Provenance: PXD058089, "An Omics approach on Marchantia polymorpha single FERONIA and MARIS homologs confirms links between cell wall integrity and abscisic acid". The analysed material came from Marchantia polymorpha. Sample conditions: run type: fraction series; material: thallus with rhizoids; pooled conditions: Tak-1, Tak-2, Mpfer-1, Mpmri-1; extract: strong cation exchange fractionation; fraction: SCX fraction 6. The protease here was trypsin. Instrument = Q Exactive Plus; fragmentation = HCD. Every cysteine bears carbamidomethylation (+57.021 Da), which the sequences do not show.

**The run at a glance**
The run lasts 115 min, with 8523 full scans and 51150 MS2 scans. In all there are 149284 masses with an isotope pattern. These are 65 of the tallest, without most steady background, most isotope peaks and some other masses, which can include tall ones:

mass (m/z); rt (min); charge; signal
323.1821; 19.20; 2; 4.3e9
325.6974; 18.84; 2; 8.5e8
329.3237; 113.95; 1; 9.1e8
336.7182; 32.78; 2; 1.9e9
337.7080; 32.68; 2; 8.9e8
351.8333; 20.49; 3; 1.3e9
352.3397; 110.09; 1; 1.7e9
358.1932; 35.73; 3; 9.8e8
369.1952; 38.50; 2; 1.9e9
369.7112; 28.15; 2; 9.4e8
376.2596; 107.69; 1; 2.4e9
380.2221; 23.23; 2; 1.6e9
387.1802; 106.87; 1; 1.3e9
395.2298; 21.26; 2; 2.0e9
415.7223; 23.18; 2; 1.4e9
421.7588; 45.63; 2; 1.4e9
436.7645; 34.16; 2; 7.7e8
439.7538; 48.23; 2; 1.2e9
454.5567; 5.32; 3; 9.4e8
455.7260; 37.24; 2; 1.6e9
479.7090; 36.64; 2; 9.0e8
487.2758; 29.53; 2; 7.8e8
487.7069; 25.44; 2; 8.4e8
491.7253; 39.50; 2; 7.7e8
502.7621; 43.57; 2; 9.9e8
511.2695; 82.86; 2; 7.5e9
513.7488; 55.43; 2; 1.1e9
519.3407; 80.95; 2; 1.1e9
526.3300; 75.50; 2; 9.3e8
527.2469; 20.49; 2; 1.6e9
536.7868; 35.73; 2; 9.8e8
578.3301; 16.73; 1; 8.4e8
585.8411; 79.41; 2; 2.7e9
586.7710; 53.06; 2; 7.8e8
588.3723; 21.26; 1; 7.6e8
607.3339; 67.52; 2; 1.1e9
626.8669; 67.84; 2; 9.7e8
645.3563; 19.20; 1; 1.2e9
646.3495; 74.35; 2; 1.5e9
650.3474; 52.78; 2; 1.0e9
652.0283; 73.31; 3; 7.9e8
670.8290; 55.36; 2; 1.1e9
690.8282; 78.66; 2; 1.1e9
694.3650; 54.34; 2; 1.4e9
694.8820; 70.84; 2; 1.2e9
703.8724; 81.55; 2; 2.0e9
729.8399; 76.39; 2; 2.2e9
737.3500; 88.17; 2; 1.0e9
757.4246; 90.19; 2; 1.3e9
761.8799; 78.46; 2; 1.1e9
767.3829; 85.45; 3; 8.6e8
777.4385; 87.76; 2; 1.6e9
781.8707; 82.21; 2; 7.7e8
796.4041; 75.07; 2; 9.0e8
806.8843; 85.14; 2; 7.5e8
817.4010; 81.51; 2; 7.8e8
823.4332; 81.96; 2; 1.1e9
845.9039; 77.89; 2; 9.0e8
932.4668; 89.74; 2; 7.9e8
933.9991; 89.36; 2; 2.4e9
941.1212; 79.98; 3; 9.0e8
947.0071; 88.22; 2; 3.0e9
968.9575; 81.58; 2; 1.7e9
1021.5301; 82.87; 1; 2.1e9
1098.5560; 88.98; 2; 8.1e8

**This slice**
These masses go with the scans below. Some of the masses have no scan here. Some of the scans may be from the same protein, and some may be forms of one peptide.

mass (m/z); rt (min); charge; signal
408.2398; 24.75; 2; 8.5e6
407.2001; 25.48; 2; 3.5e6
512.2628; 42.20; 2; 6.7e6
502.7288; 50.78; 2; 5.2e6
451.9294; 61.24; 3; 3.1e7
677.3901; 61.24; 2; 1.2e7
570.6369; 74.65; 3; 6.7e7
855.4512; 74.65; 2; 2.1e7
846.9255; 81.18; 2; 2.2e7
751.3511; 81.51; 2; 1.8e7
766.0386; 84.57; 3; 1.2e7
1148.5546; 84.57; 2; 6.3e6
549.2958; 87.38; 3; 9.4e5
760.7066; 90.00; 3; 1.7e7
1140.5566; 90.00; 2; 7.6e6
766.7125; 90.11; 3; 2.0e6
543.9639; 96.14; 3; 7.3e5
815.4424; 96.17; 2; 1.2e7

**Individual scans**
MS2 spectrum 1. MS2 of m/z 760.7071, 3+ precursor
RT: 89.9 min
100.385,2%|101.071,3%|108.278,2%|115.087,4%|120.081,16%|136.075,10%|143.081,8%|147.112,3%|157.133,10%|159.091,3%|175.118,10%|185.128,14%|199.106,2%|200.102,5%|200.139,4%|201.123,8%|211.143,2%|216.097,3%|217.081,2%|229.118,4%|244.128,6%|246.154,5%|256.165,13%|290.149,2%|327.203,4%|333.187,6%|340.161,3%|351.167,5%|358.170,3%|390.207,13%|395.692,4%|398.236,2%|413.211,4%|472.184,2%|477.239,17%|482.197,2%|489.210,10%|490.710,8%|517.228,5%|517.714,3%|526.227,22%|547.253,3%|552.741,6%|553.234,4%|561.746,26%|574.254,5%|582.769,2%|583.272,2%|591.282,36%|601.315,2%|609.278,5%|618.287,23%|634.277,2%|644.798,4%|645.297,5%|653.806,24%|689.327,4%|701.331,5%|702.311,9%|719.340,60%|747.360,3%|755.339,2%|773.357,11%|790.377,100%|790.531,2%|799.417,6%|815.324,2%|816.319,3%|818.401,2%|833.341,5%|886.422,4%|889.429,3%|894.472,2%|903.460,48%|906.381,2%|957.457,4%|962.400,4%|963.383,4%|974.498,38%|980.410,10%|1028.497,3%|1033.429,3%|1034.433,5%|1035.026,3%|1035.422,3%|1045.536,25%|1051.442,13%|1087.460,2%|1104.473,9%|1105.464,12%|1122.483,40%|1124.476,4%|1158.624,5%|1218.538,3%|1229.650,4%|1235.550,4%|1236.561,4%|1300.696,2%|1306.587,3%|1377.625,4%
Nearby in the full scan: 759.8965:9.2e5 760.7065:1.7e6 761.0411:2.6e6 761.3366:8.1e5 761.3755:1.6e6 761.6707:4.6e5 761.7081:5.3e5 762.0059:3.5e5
Identified fragments:
- y1 +R, 175.118
- y2 +A, 246.154
- y3 +S, 333.187
- y4 +G, 390.207
- y5 +S, 477.239
- y6 +N, 591.282
- y7 +Q, 719.340
- y8 +A, 790.377
- y8++, 395.692
- y9 +I, 903.460
- y10 +A, 974.498
- y11 +A, 1045.536
- y12 +L, 1158.624
- y13 +A, 1229.650
- y14 +A, 1300.696
- b2 +AA, 143.081
- b3 +T, 244.128
- b4 +N, 358.170
- b5 +M, 489.210
- b8 +TDQ, 833.341
- b9 +F, 980.410
- b10 +A, 1051.442
- b11 +A, 1122.483
- y6-NH3, 574.254
- y7-H2O, 701.331
- y7-NH3, 702.311
- y7-H2O++, 351.167
- y8-NH3, 773.357
- b4-H2O, 340.161
- b5-NH3, 472.184
- b8-H2O, 815.324
- b8-NH3, 816.319
- b9-H2O, 962.400
- b9-NH3, 963.383
- b10-H2O, 1033.429
- b11-H2O, 1104.473
- b11-NH3, 1105.464
- b12-NH3, 1218.538
- a2, 115.087
- internal AL-CO, 157.133
- internal AL, 185.128
- internal AQ, 200.102
- internal TN, 216.097
- internal TD, 217.081
- internal AAL, 256.165
- internal FAA, 290.149
- internal AALA, 327.203
- imm. Q, 101.071
- imm. F, 120.081
Likeliest peptide: AATNMTDQFAALAAIAQNSGSAR, probability 99%

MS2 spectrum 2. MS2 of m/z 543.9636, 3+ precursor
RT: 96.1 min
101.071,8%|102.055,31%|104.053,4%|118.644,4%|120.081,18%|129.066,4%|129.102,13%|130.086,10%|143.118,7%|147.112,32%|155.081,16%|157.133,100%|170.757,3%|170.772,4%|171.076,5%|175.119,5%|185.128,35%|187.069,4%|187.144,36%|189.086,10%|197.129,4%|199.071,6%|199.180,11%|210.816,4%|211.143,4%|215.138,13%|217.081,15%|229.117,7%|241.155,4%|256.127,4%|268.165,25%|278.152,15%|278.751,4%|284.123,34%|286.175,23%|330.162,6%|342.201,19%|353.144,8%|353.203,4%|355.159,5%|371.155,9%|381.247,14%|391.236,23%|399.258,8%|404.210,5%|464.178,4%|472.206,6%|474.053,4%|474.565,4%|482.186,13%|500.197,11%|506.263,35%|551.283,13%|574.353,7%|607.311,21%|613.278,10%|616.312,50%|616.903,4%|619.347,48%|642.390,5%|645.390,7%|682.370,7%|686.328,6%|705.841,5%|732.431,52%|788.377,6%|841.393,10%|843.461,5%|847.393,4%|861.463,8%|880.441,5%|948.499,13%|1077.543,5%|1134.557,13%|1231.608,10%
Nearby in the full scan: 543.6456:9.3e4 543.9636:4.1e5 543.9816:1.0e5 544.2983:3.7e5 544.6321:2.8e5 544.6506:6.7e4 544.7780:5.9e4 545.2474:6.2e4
Identified fragments:
- y1 +K, 147.112
- y2 +M, 278.152
- y3 +L, 391.236
- y4 +D, 506.263
- y5 +I, 619.347
- y6 +L, 732.431
- y7 +E, 861.463
- y8 +S, 948.499
- y9 +E, 1077.543
- y10 +G, 1134.557
- y11 +P, 1231.608
- y11++, 616.312
- b2 +AI, 185.128
- b3 +T, 286.175
- b4 +L, 399.258
- b7 +PGE, 682.370
- y1-H2O, 129.102
- y1-NH3, 130.086
- y7-H2O, 843.461
- y11-H2O++, 607.311
- b3-H2O, 268.165
- b4-H2O, 381.247
- b9-H2O, 880.441
- a2, 157.133
- internal PG, 155.081
- internal GE, 187.069
- internal IT-CO, 187.144
- internal ES-CO, 189.086
- internal IT-H2O, 197.129
- internal ES-H2O, 199.071
- internal LP, 211.143
- internal IT, 215.138
- internal ES, 217.081
- internal ID, 229.117
- internal PGE, 284.123
- internal SEL, 330.162
- internal LID, 342.201
- internal PGES, 371.155
- internal PGESE, 500.197
- internal PGESEL, 613.278
- imm. E, 102.055
- imm. M, 104.053
Likeliest peptide: AITLPGESELIDLMK, probability 99%

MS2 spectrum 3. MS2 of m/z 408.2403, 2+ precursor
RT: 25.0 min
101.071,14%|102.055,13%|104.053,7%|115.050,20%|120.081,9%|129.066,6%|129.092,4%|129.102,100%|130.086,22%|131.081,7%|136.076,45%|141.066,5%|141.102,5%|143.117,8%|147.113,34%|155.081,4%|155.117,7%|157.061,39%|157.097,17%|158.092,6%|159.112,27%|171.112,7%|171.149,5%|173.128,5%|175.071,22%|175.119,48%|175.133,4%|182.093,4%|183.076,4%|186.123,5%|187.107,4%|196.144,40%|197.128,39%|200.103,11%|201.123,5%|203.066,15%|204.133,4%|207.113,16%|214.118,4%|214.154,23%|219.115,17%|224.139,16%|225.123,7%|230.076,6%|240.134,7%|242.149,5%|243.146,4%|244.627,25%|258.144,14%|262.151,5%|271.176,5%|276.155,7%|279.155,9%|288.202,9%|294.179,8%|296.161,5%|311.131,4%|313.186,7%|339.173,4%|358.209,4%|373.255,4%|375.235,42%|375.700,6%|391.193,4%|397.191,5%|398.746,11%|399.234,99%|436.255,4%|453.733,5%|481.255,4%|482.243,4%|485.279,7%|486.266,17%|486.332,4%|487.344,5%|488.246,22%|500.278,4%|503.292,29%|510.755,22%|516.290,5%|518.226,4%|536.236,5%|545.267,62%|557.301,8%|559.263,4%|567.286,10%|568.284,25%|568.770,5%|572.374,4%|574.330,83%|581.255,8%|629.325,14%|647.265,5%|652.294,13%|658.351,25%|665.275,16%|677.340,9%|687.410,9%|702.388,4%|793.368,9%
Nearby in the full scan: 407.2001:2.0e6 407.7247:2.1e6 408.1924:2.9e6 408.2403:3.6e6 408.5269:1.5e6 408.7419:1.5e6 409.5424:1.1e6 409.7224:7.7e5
Identified fragments:
- y1 +R, 175.119
- y2 +L, 288.202
- y3 +S, 375.235
- y4 +Q, 503.292
- y5 +A, 574.330
- y6 +L, 687.410
- b2 +QL, 242.149
- b3 +A, 313.186
- y1-NH3, 158.092
- y2-NH3, 271.176
- y3-NH3, 358.209
- y4-H2O, 485.279
- y4-NH3, 486.266
- y4-H2O++, 243.146
- y5-NH3, 557.301
- y5-NH3++, 279.155
- b2-H2O, 224.139
- b2-NH3, 225.123
- b3-NH3, 296.161
- a1, 101.071
- a2, 214.154
- precursor-H2O++, 399.234
Likeliest peptide: QLAQSLR, probability 99%
Another precursor seems to contribute: GVIGPTDR (2+, m/z 407.73): b2 157.097, y3 391.193, y4 488.246, y5 545.267, y6 658.351

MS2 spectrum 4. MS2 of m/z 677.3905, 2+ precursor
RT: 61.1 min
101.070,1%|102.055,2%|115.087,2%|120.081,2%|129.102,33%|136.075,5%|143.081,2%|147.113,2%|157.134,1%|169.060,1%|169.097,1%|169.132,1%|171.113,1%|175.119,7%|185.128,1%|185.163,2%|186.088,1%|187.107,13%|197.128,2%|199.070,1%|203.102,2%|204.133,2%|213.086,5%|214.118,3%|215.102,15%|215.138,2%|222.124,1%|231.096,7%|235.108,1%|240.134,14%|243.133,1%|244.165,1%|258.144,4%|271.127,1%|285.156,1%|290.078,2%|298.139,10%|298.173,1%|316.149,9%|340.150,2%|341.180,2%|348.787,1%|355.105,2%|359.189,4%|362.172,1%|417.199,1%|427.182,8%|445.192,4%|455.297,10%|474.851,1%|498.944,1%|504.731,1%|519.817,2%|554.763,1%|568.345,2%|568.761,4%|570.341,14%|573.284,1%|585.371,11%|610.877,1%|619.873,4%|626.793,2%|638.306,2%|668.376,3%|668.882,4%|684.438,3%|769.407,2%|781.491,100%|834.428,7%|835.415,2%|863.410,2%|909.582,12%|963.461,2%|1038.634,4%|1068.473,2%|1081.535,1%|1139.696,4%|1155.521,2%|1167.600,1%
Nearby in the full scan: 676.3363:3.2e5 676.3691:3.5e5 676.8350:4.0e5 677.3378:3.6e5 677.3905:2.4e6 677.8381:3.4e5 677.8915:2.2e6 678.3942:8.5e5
Identified fragments:
- y1 +R, 175.119
- y5, 585.371
- y6 +V, 684.438
- y7 +P, 781.491
- y8 +K, 909.582
- y8++, 455.297
- y9 +E, 1038.634
- y9++, 519.817
- y10++ +T, 570.341
- y11++ +V, 619.873
- b2 +DV, 215.102
- b3 +T, 316.149
- b4 +E, 445.192
- b5 +K, 573.284
- b7 +PV, 769.407
- y5-NH3, 568.345
- b3-H2O, 298.139
- b4-H2O, 427.182
- a2, 187.107
- a4, 417.199
- precursor-NH3++, 668.882
- internal PV-CO, 169.132
- internal PV, 197.128
- internal TE-CO, 203.102
- internal TE-H2O, 213.086
- internal TE, 231.096
- internal EK-H2O, 240.134
- internal EK, 258.144
- internal PSL, 298.173
- internal TEK-H2O, 341.180
- internal TEK, 359.189
- imm. E, 102.055
Likeliest peptide: DVTEKPVPSLLR, probability 99%

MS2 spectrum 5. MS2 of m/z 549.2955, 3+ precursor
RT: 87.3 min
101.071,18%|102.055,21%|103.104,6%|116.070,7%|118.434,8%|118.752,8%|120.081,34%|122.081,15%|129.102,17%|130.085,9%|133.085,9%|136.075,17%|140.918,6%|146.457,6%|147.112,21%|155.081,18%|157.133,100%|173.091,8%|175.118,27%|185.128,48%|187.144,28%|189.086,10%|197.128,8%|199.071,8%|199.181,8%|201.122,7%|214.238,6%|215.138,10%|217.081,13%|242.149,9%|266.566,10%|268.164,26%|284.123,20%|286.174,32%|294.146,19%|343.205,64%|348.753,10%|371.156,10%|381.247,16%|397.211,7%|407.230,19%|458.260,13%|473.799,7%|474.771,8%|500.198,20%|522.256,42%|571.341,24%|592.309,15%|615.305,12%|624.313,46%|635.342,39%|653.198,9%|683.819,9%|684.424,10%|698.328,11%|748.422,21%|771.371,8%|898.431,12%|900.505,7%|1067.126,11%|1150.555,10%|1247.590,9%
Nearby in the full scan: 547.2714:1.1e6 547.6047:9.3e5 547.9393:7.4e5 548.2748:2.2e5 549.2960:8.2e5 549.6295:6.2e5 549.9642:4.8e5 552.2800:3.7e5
Relative to scan 2, the neutral mass is about 16.00 Da heavier. Shared peaks include that scan's b2, b3 and y1. Moved by the same mass: scan 2's y2 to 294.146, y3 to 407.230, y4 to 522.256, y5 to 635.342, y6 to 748.422.
Identified fragments:
- y1 +K, 147.112
- y2 +M[+15.9949], 294.146
- y3 +L, 407.230
- y4 +D, 522.256
- y5 +I, 635.342
- y6 +L, 748.422
- y10, 1150.555
- y11++ +P, 624.313
- b2 +AI, 185.128
- b3 +T, 286.174
- y1-H2O, 129.102
- y1-NH3, 130.085
- y4-CH4SO, 458.260
- y5-CH4SO, 571.341
- y6-CH4SO, 684.424
- y8-CH4SO, 900.505
- y11-CH4SO++, 592.309
- y11-H2O++, 615.305
- b3-H2O, 268.164
- b4-H2O, 381.247
- a2, 157.133
- internal PG, 155.081
- internal IT-CO, 187.144
- internal ES-CO, 189.086
- internal IT-H2O, 197.128
- internal ES-H2O, 199.071
- internal IT, 215.138
- internal ES, 217.081
- internal PGE, 284.123
- internal PGES, 371.156
- internal PGESE, 500.198
- imm. E, 102.055
Likeliest peptide: AITLPGESELIDLM[+15.9949]K, probability 99%

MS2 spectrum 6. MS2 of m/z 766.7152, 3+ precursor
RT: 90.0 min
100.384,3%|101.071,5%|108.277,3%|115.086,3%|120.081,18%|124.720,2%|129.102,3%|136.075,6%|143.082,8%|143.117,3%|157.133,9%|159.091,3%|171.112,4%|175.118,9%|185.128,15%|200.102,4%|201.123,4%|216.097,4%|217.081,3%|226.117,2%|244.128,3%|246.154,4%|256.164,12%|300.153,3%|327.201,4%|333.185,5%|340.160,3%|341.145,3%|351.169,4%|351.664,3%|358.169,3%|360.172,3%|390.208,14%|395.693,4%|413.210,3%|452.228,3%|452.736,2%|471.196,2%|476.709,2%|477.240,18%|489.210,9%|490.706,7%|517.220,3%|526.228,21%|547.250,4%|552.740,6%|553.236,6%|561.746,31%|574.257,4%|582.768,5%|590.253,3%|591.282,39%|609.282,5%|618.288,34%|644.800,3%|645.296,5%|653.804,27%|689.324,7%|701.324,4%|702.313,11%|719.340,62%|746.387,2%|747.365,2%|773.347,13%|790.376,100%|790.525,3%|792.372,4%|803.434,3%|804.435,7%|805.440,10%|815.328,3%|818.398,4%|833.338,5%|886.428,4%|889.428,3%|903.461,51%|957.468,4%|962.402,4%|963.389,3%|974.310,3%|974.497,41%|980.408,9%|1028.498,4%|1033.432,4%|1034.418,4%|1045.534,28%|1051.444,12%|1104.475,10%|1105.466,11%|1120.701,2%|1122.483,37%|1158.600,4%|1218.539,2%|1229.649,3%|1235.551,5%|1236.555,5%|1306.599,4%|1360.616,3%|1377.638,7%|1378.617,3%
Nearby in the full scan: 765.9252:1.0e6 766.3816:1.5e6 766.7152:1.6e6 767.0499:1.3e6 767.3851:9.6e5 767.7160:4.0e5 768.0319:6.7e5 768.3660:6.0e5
Identified fragments:
- y1 +R, 175.118
- y2 +A, 246.154
- y3 +S, 333.185
- y4 +G, 390.208
- y5 +S, 477.240
- y6 +N, 591.282
- y7 +Q, 719.340
- y7++, 360.172
- y8 +A, 790.376
- y8++, 395.693
- y9 +I, 903.461
- y10 +A, 974.497
- y11 +A, 1045.534
- y13 +AL, 1229.649
- b2 +AA, 143.082
- b3 +T, 244.128
- b4 +N, 358.169
- y6-NH3, 574.257
- y7-H2O, 701.324
- y7-NH3, 702.313
- y7-H2O++, 351.169
- y7-NH3++, 351.664
- y8-NH3, 773.347
- y9-NH3, 886.428
- y10-NH3, 957.468
- y11-NH3, 1028.498
- b3-H2O, 226.117
- b4-H2O, 340.160
- b4-NH3, 341.145
- a2, 115.086
- internal AL-CO, 157.133
- internal AL, 185.128
- internal AQ, 200.102
- internal TN, 216.097
- internal TD, 217.081
- internal AAL, 256.164
- internal AALA, 327.201
- imm. Q, 101.071
- imm. F, 120.081
Likeliest peptide: AATNM[+15.9949]TDQFAALAAIAQNSGSAR at M+2, probability 90%

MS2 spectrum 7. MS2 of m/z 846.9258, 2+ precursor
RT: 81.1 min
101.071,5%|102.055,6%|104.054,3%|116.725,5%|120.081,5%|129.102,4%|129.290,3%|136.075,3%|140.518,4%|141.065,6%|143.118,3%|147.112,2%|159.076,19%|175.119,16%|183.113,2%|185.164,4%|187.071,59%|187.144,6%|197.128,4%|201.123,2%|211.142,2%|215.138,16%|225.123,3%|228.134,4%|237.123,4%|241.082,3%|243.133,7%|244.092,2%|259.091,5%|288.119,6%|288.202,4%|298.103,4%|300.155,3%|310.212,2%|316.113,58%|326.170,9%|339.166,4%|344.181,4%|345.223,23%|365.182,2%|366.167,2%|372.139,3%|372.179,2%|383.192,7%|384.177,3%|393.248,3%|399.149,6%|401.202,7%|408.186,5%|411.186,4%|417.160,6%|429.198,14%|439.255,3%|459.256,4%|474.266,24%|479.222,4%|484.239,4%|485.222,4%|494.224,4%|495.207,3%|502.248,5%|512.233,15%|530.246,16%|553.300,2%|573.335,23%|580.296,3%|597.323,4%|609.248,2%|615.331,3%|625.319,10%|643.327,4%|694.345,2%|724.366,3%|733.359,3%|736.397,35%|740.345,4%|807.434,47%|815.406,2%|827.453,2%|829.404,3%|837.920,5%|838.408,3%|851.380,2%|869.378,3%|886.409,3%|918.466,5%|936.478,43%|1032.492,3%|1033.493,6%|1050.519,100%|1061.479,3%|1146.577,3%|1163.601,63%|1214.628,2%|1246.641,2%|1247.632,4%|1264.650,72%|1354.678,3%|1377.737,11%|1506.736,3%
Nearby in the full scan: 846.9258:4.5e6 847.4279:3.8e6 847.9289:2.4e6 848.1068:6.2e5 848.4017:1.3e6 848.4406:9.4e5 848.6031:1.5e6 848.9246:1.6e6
Identified fragments:
- y1 +R, 175.119
- y2 +L, 288.202
- y3 +G, 345.223
- y4 +E, 474.266
- y5 +V, 573.335
- y6 +Y, 736.397
- y7 +A, 807.434
- y8 +E, 936.478
- y9 +N, 1050.519
- y10 +L, 1163.601
- y11 +T, 1264.650
- y12 +L, 1377.737
- b2 +GE, 187.071
- b3 +E, 316.113
- b4 +L, 429.198
- b5 +T, 530.246
- b6 +L, 643.327
- b8 +NE, 886.409
- y8-H2O, 918.466
- y9-NH3, 1033.493
- y10-NH3, 1146.577
- y11-H2O, 1246.641
- y11-NH3, 1247.632
- b3-H2O, 298.103
- b4-H2O, 411.186
- b5-H2O, 512.233
- b6-H2O, 625.319
- b7-NH3, 740.345
- a2, 159.076
- a3, 288.119
- a4, 401.202
- a5, 502.248
- a6, 615.331
- precursor-H2O++, 837.920
- precursor-NH3++, 838.408
- internal LT-CO, 187.144
- internal LT-H2O, 197.128
- internal LT, 215.138
- internal EL-H2O, 225.123
- internal LN, 228.134
- internal EE-H2O, 241.082
- internal EL, 243.133
- internal NE, 244.092
- internal EE, 259.091
- internal EGL, 300.155
- internal ELT-H2O, 326.170
- internal ELT, 344.181
- internal EEL, 372.179
- imm. E, 102.055
- imm. Y, 136.075
Likeliest peptide: GEELTLNEAYVEGLR, probability 99%

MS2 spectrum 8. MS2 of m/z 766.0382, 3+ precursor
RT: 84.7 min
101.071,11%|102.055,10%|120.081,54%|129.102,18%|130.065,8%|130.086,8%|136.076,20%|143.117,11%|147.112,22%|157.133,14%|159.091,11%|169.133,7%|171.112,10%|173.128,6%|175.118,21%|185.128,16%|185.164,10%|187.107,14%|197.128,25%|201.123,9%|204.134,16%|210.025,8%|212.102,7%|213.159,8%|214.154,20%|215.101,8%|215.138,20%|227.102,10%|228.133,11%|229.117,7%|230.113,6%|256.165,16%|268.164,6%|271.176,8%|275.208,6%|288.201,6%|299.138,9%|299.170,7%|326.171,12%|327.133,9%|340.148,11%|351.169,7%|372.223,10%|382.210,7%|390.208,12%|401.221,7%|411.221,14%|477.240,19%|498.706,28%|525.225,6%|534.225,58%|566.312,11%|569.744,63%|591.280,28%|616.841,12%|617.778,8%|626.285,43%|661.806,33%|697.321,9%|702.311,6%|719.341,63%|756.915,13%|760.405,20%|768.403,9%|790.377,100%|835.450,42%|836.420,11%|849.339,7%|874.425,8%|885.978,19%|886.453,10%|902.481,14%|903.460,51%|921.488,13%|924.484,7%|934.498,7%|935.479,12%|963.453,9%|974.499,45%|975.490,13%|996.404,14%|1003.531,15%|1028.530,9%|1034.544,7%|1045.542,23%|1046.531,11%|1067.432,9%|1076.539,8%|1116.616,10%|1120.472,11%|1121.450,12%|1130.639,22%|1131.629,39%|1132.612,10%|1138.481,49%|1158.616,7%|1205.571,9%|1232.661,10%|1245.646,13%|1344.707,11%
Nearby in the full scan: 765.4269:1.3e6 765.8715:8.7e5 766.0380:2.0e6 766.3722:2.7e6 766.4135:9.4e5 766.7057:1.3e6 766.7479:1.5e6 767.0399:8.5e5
Relative to scan 1, the neutral mass is about 15.99 Da heavier. Shared peaks include scan 1's y5, y6, y7, y8, y9, y10, y11 and y12. Moved by the same mass: that scan's b8 to 849.339, b9 to 996.404, b10 to 1067.432, b11 to 1138.481.
Identified fragments:
- y1 +R, 175.118
- y4 +GSA, 390.208
- y5 +S, 477.240
- y6 +N, 591.280
- y7 +Q, 719.341
- y8 +A, 790.377
- y9 +I, 903.460
- y10 +A, 974.499
- y11 +A, 1045.542
- y12 +L, 1158.616
- b8, 849.339
- b9 +F, 996.404
- b10 +A, 1067.432
- b11 +A, 1138.481
- y7-NH3, 702.311
- y7-H2O++, 351.169
- b11-H2O, 1120.472
- b11-NH3, 1121.450
- internal AAL, 256.165
- imm. Q, 101.071
- imm. F, 120.081
Likeliest peptide: AATNM[+15.9949]TDQFAALAAIAQNSGSAR, probability 99%

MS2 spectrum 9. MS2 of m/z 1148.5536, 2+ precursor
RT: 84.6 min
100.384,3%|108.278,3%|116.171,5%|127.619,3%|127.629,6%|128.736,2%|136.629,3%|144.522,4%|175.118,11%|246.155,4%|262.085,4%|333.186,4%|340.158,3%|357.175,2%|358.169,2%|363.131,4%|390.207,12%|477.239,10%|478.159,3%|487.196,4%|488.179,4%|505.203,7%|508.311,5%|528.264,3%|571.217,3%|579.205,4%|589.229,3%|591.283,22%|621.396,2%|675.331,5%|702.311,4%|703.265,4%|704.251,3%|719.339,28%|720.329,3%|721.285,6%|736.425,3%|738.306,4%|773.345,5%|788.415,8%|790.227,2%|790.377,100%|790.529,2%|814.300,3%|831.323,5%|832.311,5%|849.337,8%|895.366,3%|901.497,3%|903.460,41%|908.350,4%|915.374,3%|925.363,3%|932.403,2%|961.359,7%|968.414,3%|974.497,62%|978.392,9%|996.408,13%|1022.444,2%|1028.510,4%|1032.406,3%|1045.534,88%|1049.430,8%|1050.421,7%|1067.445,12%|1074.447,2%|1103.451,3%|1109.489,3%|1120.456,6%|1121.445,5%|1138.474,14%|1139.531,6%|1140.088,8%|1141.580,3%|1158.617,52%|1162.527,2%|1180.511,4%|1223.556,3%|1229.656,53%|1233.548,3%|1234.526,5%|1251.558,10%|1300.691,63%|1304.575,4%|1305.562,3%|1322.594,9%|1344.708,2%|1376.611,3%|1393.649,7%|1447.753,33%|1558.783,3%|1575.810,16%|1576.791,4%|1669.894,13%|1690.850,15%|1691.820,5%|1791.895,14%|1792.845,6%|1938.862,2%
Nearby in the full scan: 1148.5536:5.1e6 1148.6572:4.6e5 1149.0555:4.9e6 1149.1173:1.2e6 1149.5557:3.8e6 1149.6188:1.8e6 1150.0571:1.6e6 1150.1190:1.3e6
The same neutral mass as scan 8, in a different charge state and at about the same time. Recurring here: that scan's y5, y6, y7, y8, y9, y10, y11 and y12.
Identified fragments:
- y1 +R, 175.118
- y2 +A, 246.155
- y3 +S, 333.186
- y4 +G, 390.207
- y5 +S, 477.239
- y6 +N, 591.283
- y7 +Q, 719.339
- y8 +A, 790.377
- y9 +I, 903.460
- y10 +A, 974.497
- y11 +A, 1045.534
- y12 +L, 1158.617
- y13 +A, 1229.656
- y14 +A, 1300.691
- y15 +F, 1447.753
- y16 +Q, 1575.810
- y16++, 788.415
- y17 +D, 1690.850
- y18 +T, 1791.895
- b4, 358.169
- b5 +M[+15.9949], 505.203
- b7 +TD, 721.285
- b8 +Q, 849.337
- b9 +F, 996.408
- b10 +A, 1067.445
- b11 +A, 1138.474
- b12 +L, 1251.558
- b13 +A, 1322.594
- b14 +A, 1393.649
- y7-NH3, 702.311
- y8-NH3, 773.345
- y11-NH3, 1028.510
- y12-NH3, 1141.580
- y16-NH3, 1558.783
- b4-H2O, 340.158
- b5-H2O, 487.196
- b5-NH3, 488.179
- b6-NH3, 589.229
- b7-H2O, 703.265
- b7-NH3, 704.251
- b8-H2O, 831.323
- b8-NH3, 832.311
- b9-CH4SO, 932.403
- b9-H2O, 978.392
- b10-H2O, 1049.430
- b10-NH3, 1050.421
- b11-H2O, 1120.456
- b11-NH3, 1121.445
- b12-H2O, 1233.548
- b12-NH3, 1234.526
- b13-H2O, 1304.575
- b13-NH3, 1305.562
- b14-NH3, 1376.611
- a9, 968.414
- precursor-H2O++, 1139.531
- internal NM[+15.9949], 262.085
- internal TNM[+15.9949], 363.131
- internal NM[+15.9949]TD, 478.159
Likeliest peptide: AATNM[+15.9949]TDQFAALAAIAQNSGSAR, probability 99%

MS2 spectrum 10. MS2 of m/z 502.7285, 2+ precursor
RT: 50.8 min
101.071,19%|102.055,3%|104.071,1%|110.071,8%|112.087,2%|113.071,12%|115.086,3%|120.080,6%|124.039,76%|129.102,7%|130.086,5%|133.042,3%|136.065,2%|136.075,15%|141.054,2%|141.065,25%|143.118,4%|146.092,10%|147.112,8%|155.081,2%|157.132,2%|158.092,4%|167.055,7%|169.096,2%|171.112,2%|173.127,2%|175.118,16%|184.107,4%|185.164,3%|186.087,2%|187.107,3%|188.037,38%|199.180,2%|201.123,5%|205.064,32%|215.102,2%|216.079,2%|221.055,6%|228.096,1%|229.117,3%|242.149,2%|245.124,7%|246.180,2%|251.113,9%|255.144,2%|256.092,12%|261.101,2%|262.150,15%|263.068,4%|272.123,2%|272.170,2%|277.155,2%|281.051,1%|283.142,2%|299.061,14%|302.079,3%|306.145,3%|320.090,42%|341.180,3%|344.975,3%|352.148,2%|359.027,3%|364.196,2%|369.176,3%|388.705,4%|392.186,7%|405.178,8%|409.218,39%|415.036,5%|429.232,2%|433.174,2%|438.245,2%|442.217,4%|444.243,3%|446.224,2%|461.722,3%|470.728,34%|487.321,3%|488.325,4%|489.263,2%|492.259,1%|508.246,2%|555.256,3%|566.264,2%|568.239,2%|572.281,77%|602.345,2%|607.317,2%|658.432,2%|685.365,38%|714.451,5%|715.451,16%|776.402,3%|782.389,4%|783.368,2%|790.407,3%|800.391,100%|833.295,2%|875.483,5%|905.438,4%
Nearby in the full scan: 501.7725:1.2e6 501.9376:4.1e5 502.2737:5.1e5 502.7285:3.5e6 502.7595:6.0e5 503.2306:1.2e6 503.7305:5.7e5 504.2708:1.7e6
Identified fragments:
- y1 +R, 175.118
- y2 +S, 262.150
- y3 +F, 409.218
- y4 +Y, 572.281
- y5 +L, 685.365
- y6 +D, 800.391
- b2 +GM[+15.9949], 205.064
- b3 +D, 320.090
- b4 +L, 433.174
- y1-NH3, 158.092
- y2-NH3, 245.124
- y4-NH3, 555.256
- y6-NH3, 783.368
- b2-CH4SO, 141.065
- b3-CH4SO, 256.092
- b3-H2O, 302.079
- b4-CH4SO, 369.176
- a4, 405.178
- precursor-CH4SO++, 470.728
- internal DL-CO, 201.123
- internal DL, 229.117
- internal M[+15.9949]D, 263.068
- internal LY, 277.155
- imm. R-NH3, 112.087
- imm. F, 120.080
- imm. Y, 136.075
Likeliest peptide: GM[+15.9949]DLYFSR, probability 99%

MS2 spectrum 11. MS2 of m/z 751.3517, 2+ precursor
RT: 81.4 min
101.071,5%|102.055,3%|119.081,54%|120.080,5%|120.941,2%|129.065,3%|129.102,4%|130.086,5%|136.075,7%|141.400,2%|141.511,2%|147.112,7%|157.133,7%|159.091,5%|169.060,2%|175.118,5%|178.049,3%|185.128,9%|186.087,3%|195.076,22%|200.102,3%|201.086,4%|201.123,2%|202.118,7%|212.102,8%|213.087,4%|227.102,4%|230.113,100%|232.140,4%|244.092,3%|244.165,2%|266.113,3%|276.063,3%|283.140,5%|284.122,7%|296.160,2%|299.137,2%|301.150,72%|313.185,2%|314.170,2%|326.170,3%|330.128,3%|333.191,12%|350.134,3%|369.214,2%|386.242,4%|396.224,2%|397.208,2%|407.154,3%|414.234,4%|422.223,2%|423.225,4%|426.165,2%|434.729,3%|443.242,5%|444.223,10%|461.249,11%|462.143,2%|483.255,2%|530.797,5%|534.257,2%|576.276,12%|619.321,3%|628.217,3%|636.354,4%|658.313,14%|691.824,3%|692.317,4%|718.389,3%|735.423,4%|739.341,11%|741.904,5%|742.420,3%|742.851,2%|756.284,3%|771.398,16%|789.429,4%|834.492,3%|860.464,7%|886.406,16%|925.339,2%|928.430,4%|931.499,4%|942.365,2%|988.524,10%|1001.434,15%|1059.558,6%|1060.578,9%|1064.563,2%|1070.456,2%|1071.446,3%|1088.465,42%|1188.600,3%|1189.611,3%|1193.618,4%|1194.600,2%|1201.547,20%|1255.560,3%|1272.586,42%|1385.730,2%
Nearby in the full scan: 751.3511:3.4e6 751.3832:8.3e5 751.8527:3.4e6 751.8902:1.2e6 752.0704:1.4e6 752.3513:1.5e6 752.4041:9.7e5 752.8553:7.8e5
Identified fragments:
- y1 +K, 147.112
- y2 +W, 333.191
- y3 +Q, 461.249
- y4 +D, 576.276
- y5 +Y, 739.341
- y6 +F, 886.406
- y7 +D, 1001.434
- y8 +S, 1088.465
- y9 +L, 1201.547
- y10 +A, 1272.586
- b2 +TQ, 230.113
- b3 +A, 301.150
- b4 +L, 414.234
- y1-H2O, 129.102
- y1-NH3, 130.086
- y3-H2O, 443.242
- y3-NH3, 444.223
- y8-H2O, 1070.456
- y8-NH3, 1071.446
- y10-NH3, 1255.560
- y11-H2O++, 691.824
- y11-NH3++, 692.317
- b2-H2O, 212.102
- b2-NH3, 213.087
- b3-H2O, 283.140
- b3-NH3, 284.122
- b4-H2O, 396.224
- b4-NH3, 397.208
- b5-H2O, 483.255
- a2, 202.118
- a4, 386.242
- internal AL-CO, 157.133
- internal AL, 185.128
- internal QA, 200.102
- internal LS, 201.123
- internal DQ, 244.092
- internal QAL, 313.185
- internal SDF, 350.134
- internal YDQ, 407.154
- internal DFY, 426.165
- imm. Q, 101.071
- imm. F, 120.080
- imm. Y, 136.075
- imm. W, 159.091
Likeliest peptide: TQALSDFYDQWK, probability 99%

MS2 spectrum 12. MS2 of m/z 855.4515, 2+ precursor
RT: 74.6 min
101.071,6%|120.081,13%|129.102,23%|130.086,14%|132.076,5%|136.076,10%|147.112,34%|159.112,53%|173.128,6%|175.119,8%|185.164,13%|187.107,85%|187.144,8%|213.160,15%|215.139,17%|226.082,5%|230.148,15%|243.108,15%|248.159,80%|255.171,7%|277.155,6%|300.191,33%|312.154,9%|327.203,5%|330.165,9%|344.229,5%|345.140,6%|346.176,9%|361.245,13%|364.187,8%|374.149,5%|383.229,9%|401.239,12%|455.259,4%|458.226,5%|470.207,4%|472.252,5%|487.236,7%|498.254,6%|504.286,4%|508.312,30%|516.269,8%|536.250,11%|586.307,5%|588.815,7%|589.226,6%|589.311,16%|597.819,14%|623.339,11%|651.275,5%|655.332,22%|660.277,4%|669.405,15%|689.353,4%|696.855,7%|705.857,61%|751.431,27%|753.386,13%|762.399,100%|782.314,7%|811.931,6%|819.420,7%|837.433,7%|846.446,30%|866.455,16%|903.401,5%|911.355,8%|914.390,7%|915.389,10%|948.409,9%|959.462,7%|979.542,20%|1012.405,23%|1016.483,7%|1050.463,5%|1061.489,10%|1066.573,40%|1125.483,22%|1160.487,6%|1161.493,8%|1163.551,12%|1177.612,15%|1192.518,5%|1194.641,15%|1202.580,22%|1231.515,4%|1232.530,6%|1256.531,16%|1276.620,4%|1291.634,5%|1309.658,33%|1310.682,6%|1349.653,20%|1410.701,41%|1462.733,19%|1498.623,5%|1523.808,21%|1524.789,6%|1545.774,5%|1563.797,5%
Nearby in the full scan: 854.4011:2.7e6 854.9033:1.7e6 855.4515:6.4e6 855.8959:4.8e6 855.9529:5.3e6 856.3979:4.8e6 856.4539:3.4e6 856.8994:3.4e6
Identified fragments:
- y1 +K, 147.112
- y2 +T, 248.159
- y3 +I, 361.245
- y4 +F, 508.312
- y5 +D, 623.339
- y6 +K, 751.431
- y7 +D, 866.455
- y8 +L, 979.542
- y9 +S, 1066.573
- y10 +Q, 1194.641
- y10++, 597.819
- y11 +D, 1309.658
- y11++, 655.332
- y12 +T, 1410.701
- y12++, 705.857
- y13 +L, 1523.808
- y13++, 762.399
- y14++ +V, 811.931
- b2 +SV, 187.107
- b3 +L, 300.191
- b4 +T, 401.239
- b5 +D, 516.269
- b9, 959.462
- b11 +KD, 1202.580
- b12 +F, 1349.653
- b13 +I, 1462.733
- b14 +T, 1563.797
- y1-H2O, 129.102
- y1-NH3, 130.086
- y2-H2O, 230.148
- y10-NH3, 1177.612
- y10-H2O++, 588.815
- y10-NH3++, 589.311
- y11-H2O, 1291.634
- y12-H2O++, 696.855
- y13-H2O++, 753.386
- b4-H2O, 383.229
- b5-H2O, 498.254
- b14-H2O, 1545.774
- a2, 159.112
- precursor-H2O++, 846.446
- internal LT-CO, 187.144
- internal LT, 215.139
- internal LTD-H2O, 312.154
- internal LTD, 330.165
- internal TDQ, 345.140
- internal LTDQ, 458.226
- imm. Q, 101.071
- imm. F, 120.081
Likeliest peptide: SVLTDQSLDKDFITK, probability 99%
Another precursor seems to contribute: VLNQMLTEMDGM[+15.9949]NAK (2+, m/z 855.90): b2 213.160, b3 327.203, b4 455.259, y5 536.250, y6 651.275, y7 782.314, y8 911.355, y9 1012.405, y10 1125.483, y11 1256.531, y13 1498.623

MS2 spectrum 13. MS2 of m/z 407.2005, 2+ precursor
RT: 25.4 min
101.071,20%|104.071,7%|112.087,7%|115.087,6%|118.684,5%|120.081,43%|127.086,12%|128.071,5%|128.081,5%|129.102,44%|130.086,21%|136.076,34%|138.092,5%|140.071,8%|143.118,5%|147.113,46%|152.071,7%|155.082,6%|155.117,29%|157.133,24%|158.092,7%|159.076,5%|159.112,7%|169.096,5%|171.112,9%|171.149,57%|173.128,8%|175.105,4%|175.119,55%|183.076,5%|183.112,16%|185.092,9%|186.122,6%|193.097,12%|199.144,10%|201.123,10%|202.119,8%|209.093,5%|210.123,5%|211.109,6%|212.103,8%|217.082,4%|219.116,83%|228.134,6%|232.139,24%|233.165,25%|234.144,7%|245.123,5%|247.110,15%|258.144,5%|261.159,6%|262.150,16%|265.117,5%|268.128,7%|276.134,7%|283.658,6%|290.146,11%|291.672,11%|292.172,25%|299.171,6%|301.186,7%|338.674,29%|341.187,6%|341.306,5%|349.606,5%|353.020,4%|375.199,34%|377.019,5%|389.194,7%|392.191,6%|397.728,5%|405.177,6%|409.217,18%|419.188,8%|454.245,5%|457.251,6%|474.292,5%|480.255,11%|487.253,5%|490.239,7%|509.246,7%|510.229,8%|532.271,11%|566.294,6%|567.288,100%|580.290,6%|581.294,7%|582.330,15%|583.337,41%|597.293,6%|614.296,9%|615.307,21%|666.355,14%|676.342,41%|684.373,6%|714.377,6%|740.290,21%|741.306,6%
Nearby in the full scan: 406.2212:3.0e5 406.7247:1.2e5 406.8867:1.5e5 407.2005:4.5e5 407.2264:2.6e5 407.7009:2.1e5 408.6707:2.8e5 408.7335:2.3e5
Identified fragments:
- y1 +R, 175.119
- y2 +S, 262.150
- y3 +F, 409.217
- y4 +A, 480.255
- y5 +S, 567.288
- y6 +V, 666.355
- b2 +M[+15.9949]V, 247.110
- b4 +SA, 405.177
- y1-NH3, 158.092
- y2-NH3, 245.123
- y3-NH3, 392.191
- b2-CH4SO, 183.112
- a2, 219.116
- precursor-CH4SO++, 375.199
- internal VSA, 258.144
- imm. R-NH3, 112.087
- imm. F, 120.081
Likeliest peptide: M[+15.9949]VSAFSR, probability 99%

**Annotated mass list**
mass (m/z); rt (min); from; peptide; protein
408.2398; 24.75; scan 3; QLAQSLR; Puromycin-sensitive aminopeptidase (A0A2R6X1M0)
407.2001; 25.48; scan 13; M[+15.9949]VSAFSR; Puromycin-sensitive aminopeptidase (A0A2R6X1M0)
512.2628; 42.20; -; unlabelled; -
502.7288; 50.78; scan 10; GM[+15.9949]DLYFSR; Puromycin-sensitive aminopeptidase (A0A2R6X1M0)
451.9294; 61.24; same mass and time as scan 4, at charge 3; DVTEKPVPSLLR; Puromycin-sensitive aminopeptidase (A0A2R6X1M0)
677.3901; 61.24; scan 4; DVTEKPVPSLLR; Puromycin-sensitive aminopeptidase (A0A2R6X1M0)
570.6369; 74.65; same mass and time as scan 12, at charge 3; SVLTDQSLDKDFITK; Puromycin-sensitive aminopeptidase (A0A2R6X1M0)
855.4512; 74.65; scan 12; SVLTDQSLDKDFITK; Puromycin-sensitive aminopeptidase (A0A2R6X1M0)
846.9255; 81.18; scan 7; GEELTLNEAYVEGLR; Puromycin-sensitive aminopeptidase (A0A2R6X1M0)
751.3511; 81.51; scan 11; TQALSDFYDQWK; Puromycin-sensitive aminopeptidase (A0A2R6X1M0)
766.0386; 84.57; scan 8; AATNM[+15.9949]TDQFAALAAIAQNSGSAR; Puromycin-sensitive aminopeptidase (A0A2R6X1M0)
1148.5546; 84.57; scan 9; AATNM[+15.9949]TDQFAALAAIAQNSGSAR; Puromycin-sensitive aminopeptidase (A0A2R6X1M0)
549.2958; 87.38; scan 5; AITLPGESELIDLM[+15.9949]K; Puromycin-sensitive aminopeptidase (A0A2R6X1M0)
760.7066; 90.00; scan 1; AATNMTDQFAALAAIAQNSGSAR; Puromycin-sensitive aminopeptidase (A0A2R6X1M0)
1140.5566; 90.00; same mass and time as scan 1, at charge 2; AATNMTDQFAALAAIAQNSGSAR; Puromycin-sensitive aminopeptidase (A0A2R6X1M0)
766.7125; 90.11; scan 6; AATNM[+15.9949]TDQFAALAAIAQNSGSAR at M+2; Puromycin-sensitive aminopeptidase (A0A2R6X1M0)
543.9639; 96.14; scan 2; AITLPGESELIDLMK; Puromycin-sensitive aminopeptidase (A0A2R6X1M0)
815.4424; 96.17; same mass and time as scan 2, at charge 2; AITLPGESELIDLMK; Puromycin-sensitive aminopeptidase (A0A2R6X1M0)

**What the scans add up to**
- Scans 1, 2, 3, 4, 5, 6, 7, 8, 9, 10, 11, 12 and 13: 9 peptides of Puromycin-sensitive aminopeptidase (MARPO_0042s0035, A0A2R6X1M0). These scans cover residues 509-516, 642-653, 705-749, 766-772, 826-860 and 945-951 of its 990 residues.